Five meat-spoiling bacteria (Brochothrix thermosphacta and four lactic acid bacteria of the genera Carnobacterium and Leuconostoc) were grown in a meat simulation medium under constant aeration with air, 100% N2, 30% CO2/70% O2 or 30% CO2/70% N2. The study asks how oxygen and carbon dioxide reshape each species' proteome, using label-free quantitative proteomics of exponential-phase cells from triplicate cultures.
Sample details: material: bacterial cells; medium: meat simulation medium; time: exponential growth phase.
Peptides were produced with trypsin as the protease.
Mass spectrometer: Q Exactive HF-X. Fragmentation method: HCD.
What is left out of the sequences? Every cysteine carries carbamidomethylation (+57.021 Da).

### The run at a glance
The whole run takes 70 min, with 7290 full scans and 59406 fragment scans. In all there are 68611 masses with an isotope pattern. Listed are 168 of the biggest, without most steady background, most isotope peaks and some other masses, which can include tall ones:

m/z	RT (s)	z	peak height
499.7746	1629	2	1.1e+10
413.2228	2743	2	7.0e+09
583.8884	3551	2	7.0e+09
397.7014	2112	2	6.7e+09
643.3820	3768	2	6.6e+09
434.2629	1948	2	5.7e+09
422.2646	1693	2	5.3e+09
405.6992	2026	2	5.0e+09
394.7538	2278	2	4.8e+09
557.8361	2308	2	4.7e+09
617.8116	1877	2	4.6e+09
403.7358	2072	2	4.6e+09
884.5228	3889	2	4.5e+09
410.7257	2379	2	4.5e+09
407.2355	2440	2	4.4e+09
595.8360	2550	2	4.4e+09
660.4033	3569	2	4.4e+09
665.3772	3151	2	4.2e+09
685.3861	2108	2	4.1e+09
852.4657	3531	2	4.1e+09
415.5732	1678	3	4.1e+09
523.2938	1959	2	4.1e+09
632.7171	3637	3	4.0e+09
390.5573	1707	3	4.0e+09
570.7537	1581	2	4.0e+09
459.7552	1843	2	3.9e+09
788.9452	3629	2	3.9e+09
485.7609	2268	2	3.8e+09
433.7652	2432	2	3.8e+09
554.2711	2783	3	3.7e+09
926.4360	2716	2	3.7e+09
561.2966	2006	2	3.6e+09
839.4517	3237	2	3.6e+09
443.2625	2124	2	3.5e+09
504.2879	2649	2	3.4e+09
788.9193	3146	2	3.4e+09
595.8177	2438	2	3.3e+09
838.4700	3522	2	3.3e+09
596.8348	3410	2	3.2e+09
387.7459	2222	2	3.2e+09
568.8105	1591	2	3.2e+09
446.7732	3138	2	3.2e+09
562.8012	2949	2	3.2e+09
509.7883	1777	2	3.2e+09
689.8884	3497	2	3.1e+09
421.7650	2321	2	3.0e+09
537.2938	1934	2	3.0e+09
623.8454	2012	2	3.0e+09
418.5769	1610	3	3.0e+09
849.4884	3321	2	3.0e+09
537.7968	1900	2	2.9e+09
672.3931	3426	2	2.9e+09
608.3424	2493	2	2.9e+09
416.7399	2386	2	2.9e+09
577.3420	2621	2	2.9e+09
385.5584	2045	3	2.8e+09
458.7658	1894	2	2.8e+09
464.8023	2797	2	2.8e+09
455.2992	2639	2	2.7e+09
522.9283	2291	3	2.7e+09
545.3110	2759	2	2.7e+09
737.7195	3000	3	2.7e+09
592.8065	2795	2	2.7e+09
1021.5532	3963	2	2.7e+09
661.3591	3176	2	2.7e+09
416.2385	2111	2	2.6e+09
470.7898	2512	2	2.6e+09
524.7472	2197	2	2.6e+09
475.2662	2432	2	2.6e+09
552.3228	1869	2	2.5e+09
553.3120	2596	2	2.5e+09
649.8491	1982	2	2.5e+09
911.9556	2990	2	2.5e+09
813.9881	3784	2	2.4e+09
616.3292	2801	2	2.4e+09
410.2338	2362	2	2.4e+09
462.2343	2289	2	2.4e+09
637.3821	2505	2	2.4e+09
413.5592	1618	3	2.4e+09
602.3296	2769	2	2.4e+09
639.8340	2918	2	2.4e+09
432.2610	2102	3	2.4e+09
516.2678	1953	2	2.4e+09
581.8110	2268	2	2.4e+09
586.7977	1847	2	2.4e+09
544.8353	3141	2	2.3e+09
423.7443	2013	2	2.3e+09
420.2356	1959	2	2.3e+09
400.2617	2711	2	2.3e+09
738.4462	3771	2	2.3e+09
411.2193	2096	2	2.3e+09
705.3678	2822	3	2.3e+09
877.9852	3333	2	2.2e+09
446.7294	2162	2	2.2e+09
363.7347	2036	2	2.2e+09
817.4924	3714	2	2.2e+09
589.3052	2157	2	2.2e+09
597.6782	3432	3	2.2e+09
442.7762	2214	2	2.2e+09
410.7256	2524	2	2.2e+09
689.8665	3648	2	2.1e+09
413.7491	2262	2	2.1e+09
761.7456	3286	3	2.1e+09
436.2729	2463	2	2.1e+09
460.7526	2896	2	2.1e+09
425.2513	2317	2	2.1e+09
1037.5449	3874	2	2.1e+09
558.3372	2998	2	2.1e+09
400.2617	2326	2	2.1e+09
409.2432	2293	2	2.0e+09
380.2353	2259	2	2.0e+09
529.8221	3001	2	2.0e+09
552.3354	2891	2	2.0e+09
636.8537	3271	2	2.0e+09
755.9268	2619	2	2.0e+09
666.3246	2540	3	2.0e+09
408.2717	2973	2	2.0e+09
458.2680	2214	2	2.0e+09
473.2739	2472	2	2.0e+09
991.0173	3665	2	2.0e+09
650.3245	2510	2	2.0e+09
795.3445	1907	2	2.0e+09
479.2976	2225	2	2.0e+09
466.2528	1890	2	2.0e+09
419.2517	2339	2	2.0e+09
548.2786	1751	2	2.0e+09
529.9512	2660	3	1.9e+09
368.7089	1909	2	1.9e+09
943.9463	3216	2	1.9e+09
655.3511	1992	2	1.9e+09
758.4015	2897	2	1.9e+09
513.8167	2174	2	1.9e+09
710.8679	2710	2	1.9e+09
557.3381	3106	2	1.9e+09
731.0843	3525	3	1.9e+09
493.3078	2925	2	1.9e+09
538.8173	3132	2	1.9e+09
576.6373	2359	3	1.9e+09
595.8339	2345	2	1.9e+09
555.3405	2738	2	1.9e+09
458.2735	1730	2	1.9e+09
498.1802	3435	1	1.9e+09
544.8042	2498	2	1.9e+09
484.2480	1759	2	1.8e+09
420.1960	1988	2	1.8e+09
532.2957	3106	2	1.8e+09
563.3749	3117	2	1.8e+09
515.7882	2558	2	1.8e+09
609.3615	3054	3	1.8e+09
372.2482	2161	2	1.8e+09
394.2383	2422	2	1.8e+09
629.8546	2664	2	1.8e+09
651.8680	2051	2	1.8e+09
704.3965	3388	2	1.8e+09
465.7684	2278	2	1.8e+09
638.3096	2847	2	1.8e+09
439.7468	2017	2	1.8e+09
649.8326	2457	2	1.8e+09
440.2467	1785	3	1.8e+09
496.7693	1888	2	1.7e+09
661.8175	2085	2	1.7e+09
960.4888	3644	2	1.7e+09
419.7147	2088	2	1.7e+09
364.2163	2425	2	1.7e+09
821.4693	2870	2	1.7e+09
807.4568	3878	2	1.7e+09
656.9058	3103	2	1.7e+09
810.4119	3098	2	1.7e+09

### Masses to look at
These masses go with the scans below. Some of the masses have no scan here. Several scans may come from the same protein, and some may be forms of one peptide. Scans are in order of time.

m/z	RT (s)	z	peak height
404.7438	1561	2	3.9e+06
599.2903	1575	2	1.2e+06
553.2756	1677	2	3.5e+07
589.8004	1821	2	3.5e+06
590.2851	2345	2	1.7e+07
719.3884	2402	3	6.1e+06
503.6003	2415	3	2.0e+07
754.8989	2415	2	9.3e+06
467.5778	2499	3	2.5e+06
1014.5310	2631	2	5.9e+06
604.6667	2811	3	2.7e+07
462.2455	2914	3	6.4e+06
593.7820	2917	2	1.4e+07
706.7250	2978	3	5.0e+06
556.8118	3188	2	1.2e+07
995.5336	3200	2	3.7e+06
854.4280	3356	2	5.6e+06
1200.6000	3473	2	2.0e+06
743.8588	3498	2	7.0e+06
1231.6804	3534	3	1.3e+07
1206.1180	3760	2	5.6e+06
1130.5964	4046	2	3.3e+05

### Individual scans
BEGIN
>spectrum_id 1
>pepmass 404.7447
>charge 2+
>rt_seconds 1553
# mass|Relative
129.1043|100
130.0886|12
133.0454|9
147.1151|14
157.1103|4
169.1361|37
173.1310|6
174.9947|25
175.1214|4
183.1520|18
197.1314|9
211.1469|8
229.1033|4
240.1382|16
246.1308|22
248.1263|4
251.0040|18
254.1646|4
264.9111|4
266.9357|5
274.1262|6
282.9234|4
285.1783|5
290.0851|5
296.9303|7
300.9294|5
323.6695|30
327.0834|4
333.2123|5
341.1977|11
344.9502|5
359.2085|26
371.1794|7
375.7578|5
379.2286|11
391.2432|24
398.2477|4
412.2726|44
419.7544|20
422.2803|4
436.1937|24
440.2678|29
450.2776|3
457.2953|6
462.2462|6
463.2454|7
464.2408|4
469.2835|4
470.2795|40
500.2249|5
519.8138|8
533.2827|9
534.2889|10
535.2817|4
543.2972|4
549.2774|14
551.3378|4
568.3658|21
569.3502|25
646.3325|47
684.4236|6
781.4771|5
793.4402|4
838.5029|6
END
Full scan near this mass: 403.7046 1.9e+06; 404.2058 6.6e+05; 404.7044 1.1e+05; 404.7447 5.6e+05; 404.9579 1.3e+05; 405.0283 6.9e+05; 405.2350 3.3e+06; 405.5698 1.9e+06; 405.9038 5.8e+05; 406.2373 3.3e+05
Sequences that fit: no confident match

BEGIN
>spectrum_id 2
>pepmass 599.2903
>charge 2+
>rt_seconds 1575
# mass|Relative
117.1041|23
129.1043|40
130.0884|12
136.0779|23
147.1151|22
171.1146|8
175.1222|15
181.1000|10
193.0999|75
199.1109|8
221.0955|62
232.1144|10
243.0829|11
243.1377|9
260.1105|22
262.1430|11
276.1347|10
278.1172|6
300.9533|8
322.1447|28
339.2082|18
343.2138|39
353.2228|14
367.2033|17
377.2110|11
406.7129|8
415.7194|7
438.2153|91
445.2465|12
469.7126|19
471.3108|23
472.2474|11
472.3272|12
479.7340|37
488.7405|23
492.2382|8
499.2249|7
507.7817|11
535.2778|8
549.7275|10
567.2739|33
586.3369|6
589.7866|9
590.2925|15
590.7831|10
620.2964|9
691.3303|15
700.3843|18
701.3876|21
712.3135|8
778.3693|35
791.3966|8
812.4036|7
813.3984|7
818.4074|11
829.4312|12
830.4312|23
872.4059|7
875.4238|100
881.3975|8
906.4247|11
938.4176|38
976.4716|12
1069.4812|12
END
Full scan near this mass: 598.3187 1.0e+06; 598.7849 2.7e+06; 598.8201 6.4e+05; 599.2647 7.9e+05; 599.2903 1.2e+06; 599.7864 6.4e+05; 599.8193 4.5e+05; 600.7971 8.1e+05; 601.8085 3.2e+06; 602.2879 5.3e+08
Sequences that fit:
#1 GYTPSAQDTEK selected as M+1: good, 90%
Assigned peaks:
129.1043 → y1-H2O
130.0884 → y1-NH3
136.0779 → imm Y
147.1151 → y1
171.1146 → int TP-CO
181.1000 → int TP-H2O
193.0999 → a2
199.1109 → int TP
221.0955 → b2
322.1447 → b3
377.2110 → y3
438.2153 → y8^2+
479.7340 → y9-H2O^2+
488.7405 → y9^2+
492.2382 → y4
499.2249 → int PSAQD
620.2964 → y5
691.3303 → y6
778.3693 → y7
875.4238 → y8
976.4716 → y9

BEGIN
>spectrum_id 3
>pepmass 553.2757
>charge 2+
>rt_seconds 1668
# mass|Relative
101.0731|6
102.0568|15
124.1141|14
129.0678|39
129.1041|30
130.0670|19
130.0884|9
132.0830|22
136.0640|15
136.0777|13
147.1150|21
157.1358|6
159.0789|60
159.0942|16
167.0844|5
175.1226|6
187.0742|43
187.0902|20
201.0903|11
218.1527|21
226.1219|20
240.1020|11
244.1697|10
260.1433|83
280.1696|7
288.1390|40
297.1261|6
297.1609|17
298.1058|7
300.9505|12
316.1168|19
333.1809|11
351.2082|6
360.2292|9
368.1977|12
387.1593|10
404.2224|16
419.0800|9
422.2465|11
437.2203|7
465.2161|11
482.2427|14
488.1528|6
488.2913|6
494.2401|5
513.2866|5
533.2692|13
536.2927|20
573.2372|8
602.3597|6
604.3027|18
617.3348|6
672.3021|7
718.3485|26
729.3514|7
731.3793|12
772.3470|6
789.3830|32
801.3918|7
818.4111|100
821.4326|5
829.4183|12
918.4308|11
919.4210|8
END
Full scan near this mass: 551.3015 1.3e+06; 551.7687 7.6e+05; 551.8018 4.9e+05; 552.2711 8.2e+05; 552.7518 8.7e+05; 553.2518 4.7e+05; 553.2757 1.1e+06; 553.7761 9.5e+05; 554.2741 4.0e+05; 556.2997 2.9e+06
Sequences that fit:
#1 TWSNEQNVK: firm, 99%
Assigned peaks:
101.0731 → imm Q
102.0568 → imm E
129.1041 → y1-H2O
130.0884 → y1-NH3
147.1150 → y1
159.0942 → imm W
260.1433 → a2
288.1390 → b2
360.2292 → y3
488.2913 → y4
494.2401 → y8-NH3^2+
617.3348 → y5
731.3793 → y6
801.3918 → y7-NH3
818.4111 → y7

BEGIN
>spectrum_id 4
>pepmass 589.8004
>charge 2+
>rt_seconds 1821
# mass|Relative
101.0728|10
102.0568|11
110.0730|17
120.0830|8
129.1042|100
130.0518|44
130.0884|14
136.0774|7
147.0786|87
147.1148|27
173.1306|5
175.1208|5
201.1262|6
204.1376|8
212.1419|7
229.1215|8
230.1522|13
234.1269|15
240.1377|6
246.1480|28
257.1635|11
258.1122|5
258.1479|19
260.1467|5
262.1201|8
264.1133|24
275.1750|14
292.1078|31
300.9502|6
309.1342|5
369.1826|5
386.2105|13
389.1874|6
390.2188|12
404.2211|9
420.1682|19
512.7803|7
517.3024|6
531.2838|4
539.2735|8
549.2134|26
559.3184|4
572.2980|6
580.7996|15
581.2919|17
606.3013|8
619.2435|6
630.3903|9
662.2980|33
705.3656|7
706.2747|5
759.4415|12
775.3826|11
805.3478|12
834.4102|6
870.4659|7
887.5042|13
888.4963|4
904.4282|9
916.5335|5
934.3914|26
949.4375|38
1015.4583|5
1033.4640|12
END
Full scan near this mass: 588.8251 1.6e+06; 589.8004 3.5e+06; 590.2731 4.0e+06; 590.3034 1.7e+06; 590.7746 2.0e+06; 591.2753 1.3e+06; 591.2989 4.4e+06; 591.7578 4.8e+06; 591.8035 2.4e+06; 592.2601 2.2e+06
Sequences that fit:
#1 TKDEVSEWGK: good, 90%
Assigned peaks:
102.0568 → imm E
129.1042 → y1-H2O
130.0884 → y1-NH3
147.1148 → y1
204.1376 → y2
212.1419 → b2-H2O
230.1522 → b2
390.2188 → y3
539.2735 → y9^2+
606.3013 → y5
705.3656 → y6
834.4102 → y7
949.4375 → y8
1015.4583 → b9-NH3

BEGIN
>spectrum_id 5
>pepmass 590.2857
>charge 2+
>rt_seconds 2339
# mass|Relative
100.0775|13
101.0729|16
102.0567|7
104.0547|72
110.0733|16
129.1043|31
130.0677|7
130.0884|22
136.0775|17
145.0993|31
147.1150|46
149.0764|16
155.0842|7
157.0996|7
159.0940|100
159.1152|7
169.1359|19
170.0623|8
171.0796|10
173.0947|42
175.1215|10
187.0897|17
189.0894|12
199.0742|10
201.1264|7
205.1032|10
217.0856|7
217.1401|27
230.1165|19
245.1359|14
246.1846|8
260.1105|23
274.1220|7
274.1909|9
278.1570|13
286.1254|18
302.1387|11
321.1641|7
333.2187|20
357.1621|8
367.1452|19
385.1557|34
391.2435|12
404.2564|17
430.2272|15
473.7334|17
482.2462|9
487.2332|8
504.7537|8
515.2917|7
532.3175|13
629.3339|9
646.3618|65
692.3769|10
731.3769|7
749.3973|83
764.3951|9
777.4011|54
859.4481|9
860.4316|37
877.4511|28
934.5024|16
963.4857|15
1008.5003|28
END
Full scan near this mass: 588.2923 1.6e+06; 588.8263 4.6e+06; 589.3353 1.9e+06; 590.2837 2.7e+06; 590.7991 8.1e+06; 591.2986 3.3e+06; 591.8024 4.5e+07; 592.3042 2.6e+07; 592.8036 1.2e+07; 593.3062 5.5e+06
Sequences that fit:
#1 ESWMNQASVK: firm, 99%
Assigned peaks:
101.0729 → imm Q
102.0567 → a1
104.0547 → imm M
129.1043 → y1-H2O
130.0884 → y1-NH3
147.1150 → y1
159.0940 → imm W
189.0894 → a2
199.0742 → b2-H2O
217.0856 → b2
246.1846 → y2
274.1220 → int SW
333.2187 → y3
385.1557 → b3-H2O
404.2564 → y4
473.7334 → y8-NH3^2+
482.2462 → y8^2+
515.2917 → y5-NH3
532.3175 → y5
629.3339 → y6-NH3
646.3618 → y6
777.4011 → y7
963.4857 → y8
Likely co-fragmented peptide: ATMQGTAELMK [z=2] - b2 173.0947, y2 278.1570, y3 391.2435, y6 692.3769, y7 749.3973, y9 1008.5003

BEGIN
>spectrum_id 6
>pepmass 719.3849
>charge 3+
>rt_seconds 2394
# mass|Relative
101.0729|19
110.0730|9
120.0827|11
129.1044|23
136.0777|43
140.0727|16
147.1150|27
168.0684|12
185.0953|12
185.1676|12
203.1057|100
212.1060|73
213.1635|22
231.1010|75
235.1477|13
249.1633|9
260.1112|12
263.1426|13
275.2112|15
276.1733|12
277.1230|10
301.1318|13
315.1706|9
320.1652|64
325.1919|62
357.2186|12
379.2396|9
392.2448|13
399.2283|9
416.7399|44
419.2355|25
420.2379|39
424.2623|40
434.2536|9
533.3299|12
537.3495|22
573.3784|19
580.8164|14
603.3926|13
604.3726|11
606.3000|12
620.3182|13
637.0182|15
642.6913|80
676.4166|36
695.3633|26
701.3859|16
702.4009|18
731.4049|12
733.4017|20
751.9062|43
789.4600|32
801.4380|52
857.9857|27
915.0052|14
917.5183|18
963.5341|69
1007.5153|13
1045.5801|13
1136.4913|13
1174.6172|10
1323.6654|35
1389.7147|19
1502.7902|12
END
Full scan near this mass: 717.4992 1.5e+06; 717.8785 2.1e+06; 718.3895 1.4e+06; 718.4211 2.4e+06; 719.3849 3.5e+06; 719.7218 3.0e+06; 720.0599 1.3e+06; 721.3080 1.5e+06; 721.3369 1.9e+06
Sequences that fit:
#1 TEPNIVLSQEQQADTNIKK: good, 90%
Assigned peaks:
101.0729 → imm Q
129.1044 → y1-H2O
147.1150 → y1
203.1057 → a2
231.1010 → b2
275.2112 → y2
325.1919 → int PNI
424.2623 → int PNIV
537.3495 → int PNIVL
603.3926 → y5
642.6913 → y17^3+
695.3633 → y12^2+
701.3859 → y6-NH3
751.9062 → y13^2+
789.4600 → y7
801.4380 → y14^2+
857.9857 → y15^2+
915.0052 → y16^2+
917.5183 → y8
963.5341 → y17^2+
1045.5801 → y9
1174.6172 → y10
1389.7147 → y12
1502.7902 → y13

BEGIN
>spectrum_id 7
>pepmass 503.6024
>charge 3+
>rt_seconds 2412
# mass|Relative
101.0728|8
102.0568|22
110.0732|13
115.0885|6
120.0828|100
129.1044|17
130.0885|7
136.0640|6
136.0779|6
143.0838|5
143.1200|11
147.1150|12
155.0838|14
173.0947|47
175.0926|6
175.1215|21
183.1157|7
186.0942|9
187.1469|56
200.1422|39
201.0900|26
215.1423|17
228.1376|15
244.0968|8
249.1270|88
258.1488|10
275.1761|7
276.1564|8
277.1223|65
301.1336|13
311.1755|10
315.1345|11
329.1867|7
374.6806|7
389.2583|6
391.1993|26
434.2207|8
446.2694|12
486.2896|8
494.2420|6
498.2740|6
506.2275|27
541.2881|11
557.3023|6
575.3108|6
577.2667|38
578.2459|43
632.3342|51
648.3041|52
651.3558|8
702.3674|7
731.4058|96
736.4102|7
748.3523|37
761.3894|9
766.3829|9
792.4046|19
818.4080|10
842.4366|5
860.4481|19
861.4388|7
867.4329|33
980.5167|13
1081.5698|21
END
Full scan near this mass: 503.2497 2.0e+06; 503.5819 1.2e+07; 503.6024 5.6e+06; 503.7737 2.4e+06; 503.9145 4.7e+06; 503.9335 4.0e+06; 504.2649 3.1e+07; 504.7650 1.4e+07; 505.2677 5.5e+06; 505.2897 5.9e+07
Sequences that fit:
#1 AENITITDDFNKK: good, 90%
Assigned peaks:
102.0568 → imm E
120.0828 → imm F
129.1044 → y1-H2O
130.0885 → y1-NH3
147.1150 → y1
173.0947 → a2
201.0900 → b2
311.1755 → int NIT-H2O
315.1345 → b3
329.1867 → int NIT
389.2583 → y3
434.2207 → y7^2+
541.2881 → y9^2+
651.3558 → y5
766.3829 → y6
867.4329 → y7
980.5167 → y8
1081.5698 → y9
Likely co-fragmented peptide: FEVGEGIEK [z=2] - b2 277.1223, y4 446.2694, y5 575.3108, y6 632.3342, y7 731.4058, y8 860.4481

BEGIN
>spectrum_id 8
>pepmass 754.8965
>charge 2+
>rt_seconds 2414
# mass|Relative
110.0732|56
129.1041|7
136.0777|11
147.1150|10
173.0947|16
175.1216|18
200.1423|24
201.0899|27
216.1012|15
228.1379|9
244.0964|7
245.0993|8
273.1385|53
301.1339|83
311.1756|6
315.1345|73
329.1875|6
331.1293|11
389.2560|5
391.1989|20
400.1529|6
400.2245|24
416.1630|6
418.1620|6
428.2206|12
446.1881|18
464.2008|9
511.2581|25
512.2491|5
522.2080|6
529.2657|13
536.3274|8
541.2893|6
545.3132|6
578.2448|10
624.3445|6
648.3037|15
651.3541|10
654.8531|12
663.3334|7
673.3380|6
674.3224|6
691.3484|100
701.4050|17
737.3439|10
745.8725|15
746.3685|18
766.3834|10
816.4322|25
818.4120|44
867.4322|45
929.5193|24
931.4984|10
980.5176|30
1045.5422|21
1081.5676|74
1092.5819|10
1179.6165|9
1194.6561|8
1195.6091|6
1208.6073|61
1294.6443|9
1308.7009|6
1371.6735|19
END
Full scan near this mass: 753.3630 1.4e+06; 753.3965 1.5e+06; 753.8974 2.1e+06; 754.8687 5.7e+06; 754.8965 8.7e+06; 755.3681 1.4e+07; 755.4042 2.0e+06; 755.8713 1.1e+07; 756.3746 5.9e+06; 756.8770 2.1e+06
Same neutral mass as scan 7, at another charge and at about the same time. Shared peaks include scan 7's y1, y3, y5, y6, y7, y8, y9 and y9^2+.
Sequences that fit:
#1 AENITITDDFNKK: firm, 99%
Assigned peaks:
129.1041 → y1-H2O
147.1150 → y1
173.0947 → a2
201.0899 → b2
311.1756 → int NIT-H2O
315.1345 → b3
329.1875 → int NIT
389.2560 → y3
400.2245 → a4
428.2206 → b4
511.2581 → b5-H2O
529.2657 → b5
536.3274 → y4
541.2893 → y9^2+
624.3445 → b6-H2O
651.3541 → y5
654.8531 → y11^2+
766.3834 → y6
867.4322 → y7
980.5176 → y8
1081.5676 → y9
1194.6561 → y10
1308.7009 → y11
Likely co-fragmented peptide: HYYNIGIAADTDR [z=2] - y1 175.1216, b2 301.1339, y3 391.1989, b3 464.2008, b4 578.2448, y6 648.3037, y8 818.4120, y9 931.4984, y10 1045.5422, y11 1208.6073, y12 1371.6735

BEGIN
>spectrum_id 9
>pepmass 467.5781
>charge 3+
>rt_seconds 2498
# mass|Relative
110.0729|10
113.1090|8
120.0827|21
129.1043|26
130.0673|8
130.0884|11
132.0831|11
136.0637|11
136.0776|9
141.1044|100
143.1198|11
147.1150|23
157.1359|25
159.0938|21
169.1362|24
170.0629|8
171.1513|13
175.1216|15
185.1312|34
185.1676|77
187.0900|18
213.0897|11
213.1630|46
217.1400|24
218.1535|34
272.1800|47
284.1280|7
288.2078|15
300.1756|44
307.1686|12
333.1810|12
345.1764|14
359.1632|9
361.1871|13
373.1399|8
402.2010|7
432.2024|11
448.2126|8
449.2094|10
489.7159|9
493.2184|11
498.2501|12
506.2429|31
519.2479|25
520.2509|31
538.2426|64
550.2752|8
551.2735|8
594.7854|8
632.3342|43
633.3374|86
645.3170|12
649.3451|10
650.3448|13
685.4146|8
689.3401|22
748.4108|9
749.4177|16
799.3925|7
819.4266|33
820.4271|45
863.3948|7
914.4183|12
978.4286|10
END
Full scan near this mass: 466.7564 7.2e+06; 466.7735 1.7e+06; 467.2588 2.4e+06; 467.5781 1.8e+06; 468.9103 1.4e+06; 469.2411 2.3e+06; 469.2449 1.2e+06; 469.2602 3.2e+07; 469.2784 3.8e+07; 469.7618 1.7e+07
Sequences that fit:
#1 VILPDAM[+15.9949]FHGER: firm, 99%
Assigned peaks:
110.0729 → imm H
120.0827 → imm F
175.1216 → y1
185.1676 → a2
213.1630 → b2
284.1280 → int PDA
359.1632 → y9^3+
361.1871 → y3
432.2024 → y7^2+
489.7159 → y8^2+
498.2501 → y4
506.2429 → y9-CH4SO^2+
538.2426 → y9^2+
594.7854 → y10^2+
645.3170 → y5
799.3925 → y7-CH4SO
863.3948 → y7
978.4286 → y8
Likely co-fragmented peptide: IWIADDAK [z=2] - y1 147.1150, y2 218.1535, b2 300.1756, y3 333.1810, y4 448.2126, y5 519.2479, y6 632.3342

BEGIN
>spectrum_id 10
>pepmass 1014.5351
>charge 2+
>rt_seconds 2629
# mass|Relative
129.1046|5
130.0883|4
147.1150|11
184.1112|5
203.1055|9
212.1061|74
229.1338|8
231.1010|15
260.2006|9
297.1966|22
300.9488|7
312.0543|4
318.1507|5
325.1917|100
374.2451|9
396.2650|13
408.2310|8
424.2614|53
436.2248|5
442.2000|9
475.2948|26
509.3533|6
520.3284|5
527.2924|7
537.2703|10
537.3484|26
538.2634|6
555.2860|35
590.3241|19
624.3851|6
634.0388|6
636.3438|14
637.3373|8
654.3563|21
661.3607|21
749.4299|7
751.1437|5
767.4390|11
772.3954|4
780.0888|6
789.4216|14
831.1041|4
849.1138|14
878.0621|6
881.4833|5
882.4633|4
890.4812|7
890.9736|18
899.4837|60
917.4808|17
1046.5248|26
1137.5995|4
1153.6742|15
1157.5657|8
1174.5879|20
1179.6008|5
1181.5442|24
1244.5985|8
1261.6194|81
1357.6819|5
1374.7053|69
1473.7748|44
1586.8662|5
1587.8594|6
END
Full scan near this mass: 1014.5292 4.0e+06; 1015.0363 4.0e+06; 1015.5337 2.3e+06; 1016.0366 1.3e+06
Compared with scan 6, the neutral mass is about 128.08 Da lighter. Shared peaks include that scan's b2 and y1. Shifted by that mass, divided by the ion's charge: scan 6's y10 to 1046.5248 (y9 here), y12 to 1261.6194 (y11 here), y13 to 1374.7053 (y12 here), y17^2+ to 899.4837 (y16^2+ here).
Sequences that fit:
#1 TEPNIVLSQEQQADTNIK: firm, 99%
Assigned peaks:
129.1046 → y1-H2O
130.0883 → y1-NH3
147.1150 → y1
184.1112 → int PN-CO
203.1055 → a2
212.1061 → int PN
231.1010 → b2
260.2006 → y2
325.1917 → int PNI
374.2451 → y3
424.2614 → int PNIV
442.2000 → b4
475.2948 → y4
527.2924 → a5
537.2703 → b5-H2O
537.3484 → int PNIVL
538.2634 → b5-NH3
555.2860 → b5
590.3241 → y5
624.3851 → int PNIVLS
636.3438 → b6-H2O
654.3563 → b6
661.3607 → y6
749.4299 → b7-H2O
767.4390 → b7
772.3954 → y7-NH3
789.4216 → y7
890.4812 → y16-H2O^2+
890.9736 → y16-NH3^2+
899.4837 → y16^2+
917.4808 → y8
1046.5248 → y9
1157.5657 → y10-NH3
1174.5879 → y10
1244.5985 → y11-NH3
1261.6194 → y11
1357.6819 → y12-NH3
1374.7053 → y12
1473.7748 → y13
1586.8662 → y14
1587.8594 → y14 M+1

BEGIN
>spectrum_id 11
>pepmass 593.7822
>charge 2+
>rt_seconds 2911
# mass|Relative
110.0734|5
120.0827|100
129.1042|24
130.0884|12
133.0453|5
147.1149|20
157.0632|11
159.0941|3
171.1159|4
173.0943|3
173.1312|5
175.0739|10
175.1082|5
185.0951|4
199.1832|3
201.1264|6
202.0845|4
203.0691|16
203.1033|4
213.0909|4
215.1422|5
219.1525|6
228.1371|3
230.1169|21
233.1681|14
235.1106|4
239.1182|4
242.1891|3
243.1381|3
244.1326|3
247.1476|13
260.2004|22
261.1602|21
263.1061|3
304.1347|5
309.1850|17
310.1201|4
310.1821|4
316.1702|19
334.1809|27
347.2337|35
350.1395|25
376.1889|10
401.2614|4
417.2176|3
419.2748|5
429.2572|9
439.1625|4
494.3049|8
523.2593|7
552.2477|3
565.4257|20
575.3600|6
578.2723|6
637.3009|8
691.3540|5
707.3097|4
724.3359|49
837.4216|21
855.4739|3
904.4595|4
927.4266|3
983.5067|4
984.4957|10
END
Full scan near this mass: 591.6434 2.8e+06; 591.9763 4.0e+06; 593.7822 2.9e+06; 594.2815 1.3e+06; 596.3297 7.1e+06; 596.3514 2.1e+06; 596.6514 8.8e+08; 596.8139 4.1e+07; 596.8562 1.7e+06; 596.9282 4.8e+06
Sequences that fit:
#1 SDFLSNFDNK: firm, 99%
Assigned peaks:
120.0827 → imm F
129.1042 → y1-H2O
130.0884 → y1-NH3
147.1149 → y1
173.1312 → int LS-CO
175.0739 → a2
201.1264 → int LS
202.0845 → int SN
203.0691 → b2
235.1106 → int DF-CO
244.1326 → y2-NH3
261.1602 → y2
263.1061 → int DF
350.1395 → b3
376.1889 → y3
523.2593 → y4
637.3009 → y5
707.3097 → y6-NH3
724.3359 → y6
837.4216 → y7
984.4957 → y8

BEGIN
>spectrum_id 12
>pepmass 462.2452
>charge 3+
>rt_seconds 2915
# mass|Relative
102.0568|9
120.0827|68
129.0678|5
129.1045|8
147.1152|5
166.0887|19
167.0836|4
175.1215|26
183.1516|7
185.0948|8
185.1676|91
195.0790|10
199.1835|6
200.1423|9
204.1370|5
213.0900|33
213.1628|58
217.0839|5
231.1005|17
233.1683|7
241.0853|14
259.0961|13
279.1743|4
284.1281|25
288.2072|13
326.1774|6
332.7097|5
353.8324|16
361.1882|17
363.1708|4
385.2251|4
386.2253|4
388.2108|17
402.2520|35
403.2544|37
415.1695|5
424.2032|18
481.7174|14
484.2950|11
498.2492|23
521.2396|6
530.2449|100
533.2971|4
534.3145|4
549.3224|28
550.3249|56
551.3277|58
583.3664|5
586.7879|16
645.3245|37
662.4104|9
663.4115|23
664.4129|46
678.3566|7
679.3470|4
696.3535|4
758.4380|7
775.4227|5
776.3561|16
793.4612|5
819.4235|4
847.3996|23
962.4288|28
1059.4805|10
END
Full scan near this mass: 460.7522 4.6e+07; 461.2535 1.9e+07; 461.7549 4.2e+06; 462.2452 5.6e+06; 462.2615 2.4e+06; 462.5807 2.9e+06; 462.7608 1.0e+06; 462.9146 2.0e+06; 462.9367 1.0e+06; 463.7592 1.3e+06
Compared with scan 9, the neutral mass is about 16.00 Da lighter. Shared peaks include scan 9's b2, y1, y3, y4 and y5. Shifted by that mass, divided by the ion's charge: scan 9's y7 to 847.3996, y7^2+ to 424.2032, y8 to 962.4288, y8^2+ to 481.7174, y9^2+ to 530.2449.
Sequences that fit:
#1 VILPDAMFHGER: firm, 99%
Assigned peaks:
102.0568 → imm E
120.0827 → imm F
175.1215 → y1
185.0948 → int PD-CO
185.1676 → a2
213.0900 → int PD
213.1628 → b2
284.1281 → int PDA
326.1774 → int LPD
353.8324 → y9^3+
361.1882 → y3
415.1695 → int PDAM
424.2032 → y7^2+
481.7174 → y8^2+
498.2492 → y4
521.2396 → y9-H2O^2+
530.2449 → y9^2+
586.7879 → y10^2+
645.3245 → y5
776.3561 → y6
847.3996 → y7
962.4288 → y8
1059.4805 → y9

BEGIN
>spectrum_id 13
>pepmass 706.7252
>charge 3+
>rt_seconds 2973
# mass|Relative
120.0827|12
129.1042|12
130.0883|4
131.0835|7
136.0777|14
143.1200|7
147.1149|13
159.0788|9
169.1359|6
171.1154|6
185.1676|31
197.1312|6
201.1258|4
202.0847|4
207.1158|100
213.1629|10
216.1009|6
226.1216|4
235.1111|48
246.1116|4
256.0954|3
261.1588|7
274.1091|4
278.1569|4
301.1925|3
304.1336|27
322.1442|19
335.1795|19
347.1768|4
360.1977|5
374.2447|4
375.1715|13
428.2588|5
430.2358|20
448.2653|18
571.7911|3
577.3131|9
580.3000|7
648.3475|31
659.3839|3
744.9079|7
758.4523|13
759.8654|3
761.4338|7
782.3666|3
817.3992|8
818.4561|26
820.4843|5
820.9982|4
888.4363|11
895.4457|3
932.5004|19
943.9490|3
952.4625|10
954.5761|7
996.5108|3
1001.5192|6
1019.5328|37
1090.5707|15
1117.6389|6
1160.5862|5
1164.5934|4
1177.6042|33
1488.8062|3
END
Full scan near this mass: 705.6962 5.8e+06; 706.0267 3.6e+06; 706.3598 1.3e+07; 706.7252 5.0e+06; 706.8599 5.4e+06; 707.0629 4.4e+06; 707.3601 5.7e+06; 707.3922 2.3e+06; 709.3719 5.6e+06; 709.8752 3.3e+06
Sequences that fit:
#1 KISTTAGVPVYIANCLPADK: firm, 99%
Assigned peaks:
129.1042 → y1-H2O
130.0883 → y1-NH3
136.0777 → imm Y
147.1149 → y1
428.2588 → b9^2+
430.2358 → y4
659.3839 → b7
758.4523 → b8
817.3992 → y7
888.4363 → y8
954.5761 → b10
1001.5192 → y9
1117.6389 → b11
1164.5934 → y10

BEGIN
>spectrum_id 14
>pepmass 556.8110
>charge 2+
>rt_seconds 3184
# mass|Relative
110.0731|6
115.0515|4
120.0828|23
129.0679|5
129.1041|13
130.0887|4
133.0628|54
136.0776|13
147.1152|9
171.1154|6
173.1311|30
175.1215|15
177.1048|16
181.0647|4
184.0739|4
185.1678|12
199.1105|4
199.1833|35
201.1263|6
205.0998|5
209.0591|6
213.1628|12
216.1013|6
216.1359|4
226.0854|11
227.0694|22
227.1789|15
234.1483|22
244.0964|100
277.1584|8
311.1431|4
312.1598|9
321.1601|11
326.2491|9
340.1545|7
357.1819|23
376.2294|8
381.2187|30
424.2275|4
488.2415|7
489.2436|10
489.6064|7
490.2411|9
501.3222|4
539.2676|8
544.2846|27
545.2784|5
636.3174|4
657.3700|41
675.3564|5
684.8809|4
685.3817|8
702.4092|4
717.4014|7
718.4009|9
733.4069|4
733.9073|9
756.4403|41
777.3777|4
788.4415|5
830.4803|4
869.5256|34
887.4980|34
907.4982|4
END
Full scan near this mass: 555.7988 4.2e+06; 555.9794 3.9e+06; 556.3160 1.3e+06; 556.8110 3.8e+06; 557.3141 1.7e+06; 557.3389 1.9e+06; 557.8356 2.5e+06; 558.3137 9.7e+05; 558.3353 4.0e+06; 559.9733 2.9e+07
Sequences that fit:
#1 DQLVLYFSK: firm, 99%
Assigned peaks:
120.0828 → imm F
129.1041 → y1-H2O
130.0887 → y1-NH3
136.0776 → imm Y
147.1152 → y1
185.1678 → int LV-CO
213.1628 → int LV
216.1013 → a2
216.1359 → y2-H2O
226.0854 → b2-H2O
227.0694 → b2-NH3
234.1483 → y2
244.0964 → b2
277.1584 → int LY
311.1431 → int YF
326.2491 → int LVL
340.1545 → b3-NH3
357.1819 → b3
376.2294 → int VLY
381.2187 → y3
424.2275 → int LYF
544.2846 → y4
657.3700 → y5
756.4403 → y6
869.5256 → y7

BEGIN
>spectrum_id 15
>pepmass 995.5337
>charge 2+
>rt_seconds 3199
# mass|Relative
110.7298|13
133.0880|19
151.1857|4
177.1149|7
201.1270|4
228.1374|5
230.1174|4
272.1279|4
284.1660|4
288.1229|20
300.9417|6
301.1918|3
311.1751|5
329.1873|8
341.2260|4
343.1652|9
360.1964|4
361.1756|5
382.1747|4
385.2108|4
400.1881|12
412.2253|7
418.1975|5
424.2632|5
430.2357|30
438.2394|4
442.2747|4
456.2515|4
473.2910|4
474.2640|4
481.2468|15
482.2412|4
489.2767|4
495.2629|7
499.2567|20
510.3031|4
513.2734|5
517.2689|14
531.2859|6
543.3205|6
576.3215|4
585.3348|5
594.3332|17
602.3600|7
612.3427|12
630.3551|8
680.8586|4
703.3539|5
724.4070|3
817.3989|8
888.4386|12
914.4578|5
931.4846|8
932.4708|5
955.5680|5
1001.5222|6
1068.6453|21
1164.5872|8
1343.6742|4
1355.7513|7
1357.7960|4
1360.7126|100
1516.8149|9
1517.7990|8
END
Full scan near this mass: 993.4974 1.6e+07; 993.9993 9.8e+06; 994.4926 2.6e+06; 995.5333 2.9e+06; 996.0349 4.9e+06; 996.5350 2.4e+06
Compared with scan 13, this peptide measures about 128.10 Da lighter. The peaks in common include scan 13's y4, y7, y8, y9 and y10. Moved by the same mass: scan 13's b7 to 531.2859 (b6 here), b8 to 630.3551 (b7 here).
Sequences that fit:
#1 ISTTAGVPVYIANCLPADK: firm, 99%
Assigned peaks:
201.1270 → b2
228.1374 → int AGV
230.1174 → int TAG
284.1660 → b3-H2O
329.1873 → int TAGV
360.1964 → int PVY
361.1756 → int STTA
385.2108 → b4-H2O
412.2253 → y4-H2O
430.2357 → y4
456.2515 → b5-H2O
474.2640 → b5
513.2734 → b6-H2O
531.2859 → b6
543.3205 → y5
602.3600 → a7
612.3427 → b7-H2O
630.3551 → b7
680.8586 → y12^2+
703.3539 → y6
817.3989 → y7
888.4386 → y8
1001.5222 → y9
1164.5872 → y10
1343.6742 → y12-NH3
1360.7126 → y12
1516.8149 → y14

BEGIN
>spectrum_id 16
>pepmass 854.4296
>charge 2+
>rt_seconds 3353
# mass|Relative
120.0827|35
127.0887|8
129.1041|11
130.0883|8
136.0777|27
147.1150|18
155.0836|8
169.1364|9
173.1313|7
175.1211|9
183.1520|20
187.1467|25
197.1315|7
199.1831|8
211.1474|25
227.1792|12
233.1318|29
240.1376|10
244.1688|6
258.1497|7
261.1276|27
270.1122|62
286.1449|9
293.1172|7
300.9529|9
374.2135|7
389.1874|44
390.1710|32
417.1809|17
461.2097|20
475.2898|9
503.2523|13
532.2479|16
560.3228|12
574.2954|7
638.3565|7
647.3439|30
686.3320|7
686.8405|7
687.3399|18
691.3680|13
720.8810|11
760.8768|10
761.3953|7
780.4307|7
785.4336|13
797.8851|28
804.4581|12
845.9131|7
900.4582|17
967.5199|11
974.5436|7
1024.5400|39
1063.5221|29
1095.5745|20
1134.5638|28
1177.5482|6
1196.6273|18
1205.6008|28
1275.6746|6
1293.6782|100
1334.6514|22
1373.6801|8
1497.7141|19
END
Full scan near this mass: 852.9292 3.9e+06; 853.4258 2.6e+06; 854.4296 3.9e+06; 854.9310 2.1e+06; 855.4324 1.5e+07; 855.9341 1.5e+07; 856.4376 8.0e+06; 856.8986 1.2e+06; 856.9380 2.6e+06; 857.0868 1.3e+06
Sequences that fit:
#1 IPYEAAYDFYNTIK: firm, 99%
Assigned peaks:
120.0827 → imm F
129.1041 → y1-H2O
130.0883 → y1-NH3
136.0777 → imm Y
147.1150 → y1
183.1520 → a2
211.1474 → b2
374.2135 → b3
390.1710 → int PYE
461.2097 → int PYEA
475.2898 → y4
503.2523 → b4
532.2479 → int PYEAA
574.2954 → b5
638.3565 → y5
785.4336 → y6
797.8851 → y13^2+
845.9131 → parent-NH3^2+
900.4582 → y7
1063.5221 → y8
1134.5638 → y9
1205.6008 → y10
1334.6514 → y11
1497.7141 → y12

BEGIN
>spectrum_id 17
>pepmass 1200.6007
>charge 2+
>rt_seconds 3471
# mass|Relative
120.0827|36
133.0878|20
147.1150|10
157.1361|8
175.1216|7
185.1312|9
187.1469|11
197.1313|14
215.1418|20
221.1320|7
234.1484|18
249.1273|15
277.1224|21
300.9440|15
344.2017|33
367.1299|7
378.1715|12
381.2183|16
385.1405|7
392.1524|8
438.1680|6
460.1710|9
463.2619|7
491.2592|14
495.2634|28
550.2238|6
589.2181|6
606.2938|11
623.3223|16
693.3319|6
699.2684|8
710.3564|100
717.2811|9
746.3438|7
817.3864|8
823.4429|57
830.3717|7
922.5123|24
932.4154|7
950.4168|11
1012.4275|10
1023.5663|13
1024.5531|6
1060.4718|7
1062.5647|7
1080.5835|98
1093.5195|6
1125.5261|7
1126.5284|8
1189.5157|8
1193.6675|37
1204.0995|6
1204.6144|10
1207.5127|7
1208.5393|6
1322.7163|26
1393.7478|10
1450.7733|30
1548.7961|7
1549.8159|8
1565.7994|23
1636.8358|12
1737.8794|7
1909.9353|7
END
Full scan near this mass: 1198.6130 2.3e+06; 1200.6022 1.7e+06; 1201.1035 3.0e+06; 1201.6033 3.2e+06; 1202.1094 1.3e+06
Sequences that fit:
#1 ITFEN[+0.9840]GTADGAEIGTVISQNFSK: good, 95%
Assigned peaks:
120.0827 → imm F
147.1150 → y1
187.1469 → a2
197.1313 → b2-H2O
215.1418 → b2
221.1320 → int TF-CO
234.1484 → y2
249.1273 → int TF
277.1224 → int FE
344.2017 → b3-H2O
378.1715 → int TFE
381.2183 → y3
392.1524 → int FEN[+0.9840]
463.2619 → a4
491.2592 → b4
495.2634 → y4
606.2938 → y5-NH3
623.3223 → y5
693.3319 → y6-NH3
710.3564 → y6
746.3438 → b7-H2O
817.3864 → b8-H2O
823.4429 → y7
922.5123 → y8
932.4154 → b9-H2O
950.4168 → b9
1023.5663 → y9
1060.4718 → b11-H2O
1062.5647 → y10-H2O
1080.5835 → y10
1093.5195 → y21^2+
1189.5157 → b12-H2O
1193.6675 → y11
1322.7163 → y12
1393.7478 → y13
1450.7733 → y14
1565.7994 → y15
1636.8358 → y16
1737.8794 → y17
1909.9353 → y19

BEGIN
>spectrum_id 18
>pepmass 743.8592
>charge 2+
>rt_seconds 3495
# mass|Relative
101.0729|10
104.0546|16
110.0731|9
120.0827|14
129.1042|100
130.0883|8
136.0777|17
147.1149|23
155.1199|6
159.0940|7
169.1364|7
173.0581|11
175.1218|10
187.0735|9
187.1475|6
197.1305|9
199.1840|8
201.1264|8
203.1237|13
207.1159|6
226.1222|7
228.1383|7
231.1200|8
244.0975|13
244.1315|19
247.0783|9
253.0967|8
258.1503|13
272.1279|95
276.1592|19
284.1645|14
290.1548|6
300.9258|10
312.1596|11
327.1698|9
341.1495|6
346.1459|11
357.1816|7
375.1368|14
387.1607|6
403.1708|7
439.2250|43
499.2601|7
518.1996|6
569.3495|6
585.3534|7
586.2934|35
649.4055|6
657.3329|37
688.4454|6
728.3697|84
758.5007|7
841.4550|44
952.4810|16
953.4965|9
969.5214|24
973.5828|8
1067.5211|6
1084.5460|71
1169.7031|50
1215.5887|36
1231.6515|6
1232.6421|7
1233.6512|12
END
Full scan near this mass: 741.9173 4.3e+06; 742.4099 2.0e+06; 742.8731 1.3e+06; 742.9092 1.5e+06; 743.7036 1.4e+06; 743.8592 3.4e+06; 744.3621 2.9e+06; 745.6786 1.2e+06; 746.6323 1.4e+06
Sequences that fit:
#1 GDVMDQIAAFYEK: firm, 99%
Assigned peaks:
101.0729 → imm Q
104.0546 → imm M
120.0827 → imm F
129.1042 → y1-H2O
130.0883 → y1-NH3
136.0777 → imm Y
147.1149 → y1
173.0581 → b2
203.1237 → int VM-CO
231.1200 → int VM
244.0975 → int DQ
244.1315 → a3
247.0783 → int MD
258.1503 → y2-H2O
272.1279 → b3
276.1592 → y2
290.1548 → int AAF
346.1459 → int DVM
357.1816 → int DQI
375.1368 → int MDQ
403.1708 → b4
439.2250 → y3
518.1996 → b5
586.2934 → y4
657.3329 → y5
728.3697 → y6
841.4550 → y7
969.5214 → y8
1067.5211 → y9-NH3
1084.5460 → y9
1215.5887 → y10

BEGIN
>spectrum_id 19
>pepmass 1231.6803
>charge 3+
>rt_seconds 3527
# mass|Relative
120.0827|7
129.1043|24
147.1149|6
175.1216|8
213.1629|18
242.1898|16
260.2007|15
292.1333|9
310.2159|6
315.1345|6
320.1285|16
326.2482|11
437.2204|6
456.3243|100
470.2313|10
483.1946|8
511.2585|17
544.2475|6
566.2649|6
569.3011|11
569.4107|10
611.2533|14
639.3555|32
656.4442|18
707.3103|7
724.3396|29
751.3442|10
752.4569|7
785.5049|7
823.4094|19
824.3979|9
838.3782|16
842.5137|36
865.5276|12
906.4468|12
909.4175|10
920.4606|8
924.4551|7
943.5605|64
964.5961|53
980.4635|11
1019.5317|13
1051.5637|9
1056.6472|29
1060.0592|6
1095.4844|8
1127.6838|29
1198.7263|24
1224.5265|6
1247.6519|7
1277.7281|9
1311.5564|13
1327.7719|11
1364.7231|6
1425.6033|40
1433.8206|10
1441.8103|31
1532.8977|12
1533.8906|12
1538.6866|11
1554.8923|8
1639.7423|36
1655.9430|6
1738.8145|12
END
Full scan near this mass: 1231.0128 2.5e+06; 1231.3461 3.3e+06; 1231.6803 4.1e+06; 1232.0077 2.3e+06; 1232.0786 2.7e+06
Sequences that fit:
#1 VLIKPGEQVPTDGVVSEGETTINEAAITGESLPVLK selected as M+2: firm, 99%
Assigned peaks:
129.1043 → y1-H2O
147.1149 → y1
213.1629 → b2
242.1898 → y2-H2O
260.2007 → y2
310.2159 → int LPV
315.1345 → int GEQ
326.2482 → b3
456.3243 → y4
470.2313 → int PTDGV
511.2585 → int PGEQV
569.3011 → int PTDGVV
569.4107 → y5
656.4442 → y6
842.5137 → y8
865.5276 → b8
943.5605 → y9
964.5961 → b9
1056.6472 → y10
1060.0592 → b21-H2O^2+
1127.6838 → y11
1198.7263 → y12
1277.7281 → b12
1327.7719 → y13
1433.8206 → b14
1441.8103 → y14
1532.8977 → b15
1533.8906 → b15 M+1
1554.8923 → y15
1655.9430 → y16

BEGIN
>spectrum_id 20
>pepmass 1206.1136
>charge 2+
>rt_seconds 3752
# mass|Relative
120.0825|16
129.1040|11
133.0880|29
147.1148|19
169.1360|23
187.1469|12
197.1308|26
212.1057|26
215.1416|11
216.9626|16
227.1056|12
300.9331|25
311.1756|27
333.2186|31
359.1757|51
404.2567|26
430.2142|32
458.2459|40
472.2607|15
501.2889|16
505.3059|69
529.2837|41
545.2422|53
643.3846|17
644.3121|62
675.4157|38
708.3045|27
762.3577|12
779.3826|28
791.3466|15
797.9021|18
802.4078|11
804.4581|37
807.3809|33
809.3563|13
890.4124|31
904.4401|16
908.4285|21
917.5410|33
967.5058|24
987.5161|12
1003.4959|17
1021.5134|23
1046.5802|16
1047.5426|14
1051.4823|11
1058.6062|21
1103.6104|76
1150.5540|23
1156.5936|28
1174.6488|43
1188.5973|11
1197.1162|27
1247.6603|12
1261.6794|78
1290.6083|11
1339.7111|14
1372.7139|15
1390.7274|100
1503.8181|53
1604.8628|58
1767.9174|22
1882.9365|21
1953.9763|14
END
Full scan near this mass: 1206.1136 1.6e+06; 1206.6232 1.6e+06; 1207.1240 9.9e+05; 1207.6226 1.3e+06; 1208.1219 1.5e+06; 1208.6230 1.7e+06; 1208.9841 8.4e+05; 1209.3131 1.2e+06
Sequences that fit:
#1 VPNFADYTIESAGEIEGITASVK: good, 90%
Assigned peaks:
120.0825 → imm F
129.1040 → y1-H2O
147.1148 → y1
169.1360 → a2
187.1469 → int TI-CO
197.1308 → b2
212.1057 → int PN
215.1416 → int TI
311.1756 → b3
333.2186 → y3
359.1757 → int PNF
404.2567 → y4
430.2142 → int PNFA
458.2459 → b4
501.2889 → a5
505.3059 → y5
529.2837 → b5
545.2422 → int PNFAD
644.3121 → b6
675.4157 → y7
708.3045 → int PNFADY
779.3826 → a7
804.4581 → y8
807.3809 → b7
890.4124 → b8-H2O
908.4285 → b8
917.5410 → y9
1003.4959 → b9-H2O
1021.5134 → b9
1046.5802 → y10
1103.6104 → y11
1150.5540 → b10
1156.5936 → y22^2+
1174.6488 → y12
1197.1162 → parent-H2O^2+
1261.6794 → y13
1290.6083 → b12-H2O
1372.7139 → y14-H2O
1390.7274 → y14
1503.8181 → y15
1604.8628 → y16
1767.9174 → y17
1882.9365 → y18
1953.9763 → y19

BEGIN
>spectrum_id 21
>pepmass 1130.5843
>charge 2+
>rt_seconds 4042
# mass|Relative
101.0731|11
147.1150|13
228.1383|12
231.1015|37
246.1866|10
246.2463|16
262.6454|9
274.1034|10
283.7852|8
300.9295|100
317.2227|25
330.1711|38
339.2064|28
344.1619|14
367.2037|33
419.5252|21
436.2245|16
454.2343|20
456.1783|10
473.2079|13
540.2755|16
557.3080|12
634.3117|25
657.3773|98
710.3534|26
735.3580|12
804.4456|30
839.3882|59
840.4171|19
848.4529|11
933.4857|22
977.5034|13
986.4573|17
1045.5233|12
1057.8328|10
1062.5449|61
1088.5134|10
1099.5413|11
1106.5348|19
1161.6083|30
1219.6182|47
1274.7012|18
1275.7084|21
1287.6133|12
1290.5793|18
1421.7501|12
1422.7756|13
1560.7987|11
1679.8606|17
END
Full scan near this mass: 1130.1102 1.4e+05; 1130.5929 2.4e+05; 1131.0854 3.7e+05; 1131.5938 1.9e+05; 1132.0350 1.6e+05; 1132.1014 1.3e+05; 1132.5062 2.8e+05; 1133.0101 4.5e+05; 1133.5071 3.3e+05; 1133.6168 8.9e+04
Sequences that fit:
#1 [-17.0265]-QGVVSQQEFLVEEFPGWGIK: firm, 99%
Assigned peaks:
101.0731 → imm Q
147.1150 → y1
317.2227 → y3
339.2064 → a4
344.1619 → int SQQ
367.2037 → b4
436.2245 → b5-H2O
454.2343 → b5
657.3773 → y6
710.3534 → b7
804.4456 → y7
839.3882 → b8
933.4857 → y8
986.4573 → b9
1045.5233 → y9-NH3
1062.5449 → y9
1099.5413 → b10
1161.6083 → y10
1274.7012 → y11
1275.7084 → y11 M+1
1421.7501 → y12

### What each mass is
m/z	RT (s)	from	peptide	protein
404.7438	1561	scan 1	no label	-
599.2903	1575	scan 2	GYTPSAQDTEK selected as M+1	PASTA domain-containing protein (A0A291BXH5)
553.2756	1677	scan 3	TWSNEQNVK	PASTA domain-containing protein (A0A291BXH5)
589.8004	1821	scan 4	TKDEVSEWGK	PASTA domain-containing protein (A0A291BXH5)
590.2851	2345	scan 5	ESWMNQASVK	cadA
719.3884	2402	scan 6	TEPNIVLSQEQQADTNIKK	PASTA domain-containing protein (A0A291BXH5)
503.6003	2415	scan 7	AENITITDDFNKK	PASTA domain-containing protein (A0A291BXH5)
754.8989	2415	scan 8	AENITITDDFNKK	PASTA domain-containing protein (A0A291BXH5)
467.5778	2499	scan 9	VILPDAM[+15.9949]FHGER	S9 family serine peptidase (A0A1D2L570)
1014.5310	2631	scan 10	TEPNIVLSQEQQADTNIK	PASTA domain-containing protein (A0A291BXH5)
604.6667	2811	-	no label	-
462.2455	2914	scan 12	VILPDAMFHGER	S9 family serine peptidase (A0A1D2L570)
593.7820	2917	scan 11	SDFLSNFDNK	PASTA domain-containing protein (A0A291BXH5)
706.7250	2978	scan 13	KISTTAGVPVYIANCLPADK	cadA
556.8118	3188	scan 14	DQLVLYFSK	PASTA domain-containing protein (A0A291BXH5)
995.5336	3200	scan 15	ISTTAGVPVYIANCLPADK	cadA
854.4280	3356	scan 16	IPYEAAYDFYNTIK	S9 family serine peptidase (A0A1D2L570)
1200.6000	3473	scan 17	ITFEN[+0.9840]GTADGAEIGTVISQNFSK	PASTA domain-containing protein (A0A291BXH5)
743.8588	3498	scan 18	GDVMDQIAAFYEK	S9 family serine peptidase (A0A1D2L570)
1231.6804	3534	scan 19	VLIKPGEQVPTDGVVSEGETTINEAAITGESLPVLK selected as M+2	cadA
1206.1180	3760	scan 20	VPNFADYTIESAGEIEGITASVK	PASTA domain-containing protein (A0A291BXH5)
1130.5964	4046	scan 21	[-17.0265]-QGVVSQQEFLVEEFPGWGIK	cadA

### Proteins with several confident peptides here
- Scans 2, 3, 4, 6, 7, 8, 10, 11, 14, 17 and 20: 10 peptides of PASTA domain-containing protein (CNY62_05020, A0A291BXH5). These scans cover residues 15-24, 142-150, 161-179, 219-231, 256-264, 282-291, 297-319, 338-360 and 470-480 of its 515 residues.
- Scans 5, 13, 15, 19 and 21: 5 peptides of Probable cadmium-transporting ATPase (cadA, A0A1D2K928). These scans cover residues 148-183, 375-394, 407-416 and 483-502 of its 626 residues.
- Scans 9, 12, 16 and 18: 3 peptides of S9 family serine peptidase (CNY62_04980, A0A1D2L570). These scans cover residues 58-69, 202-215 and 237-249 of its 254 residues.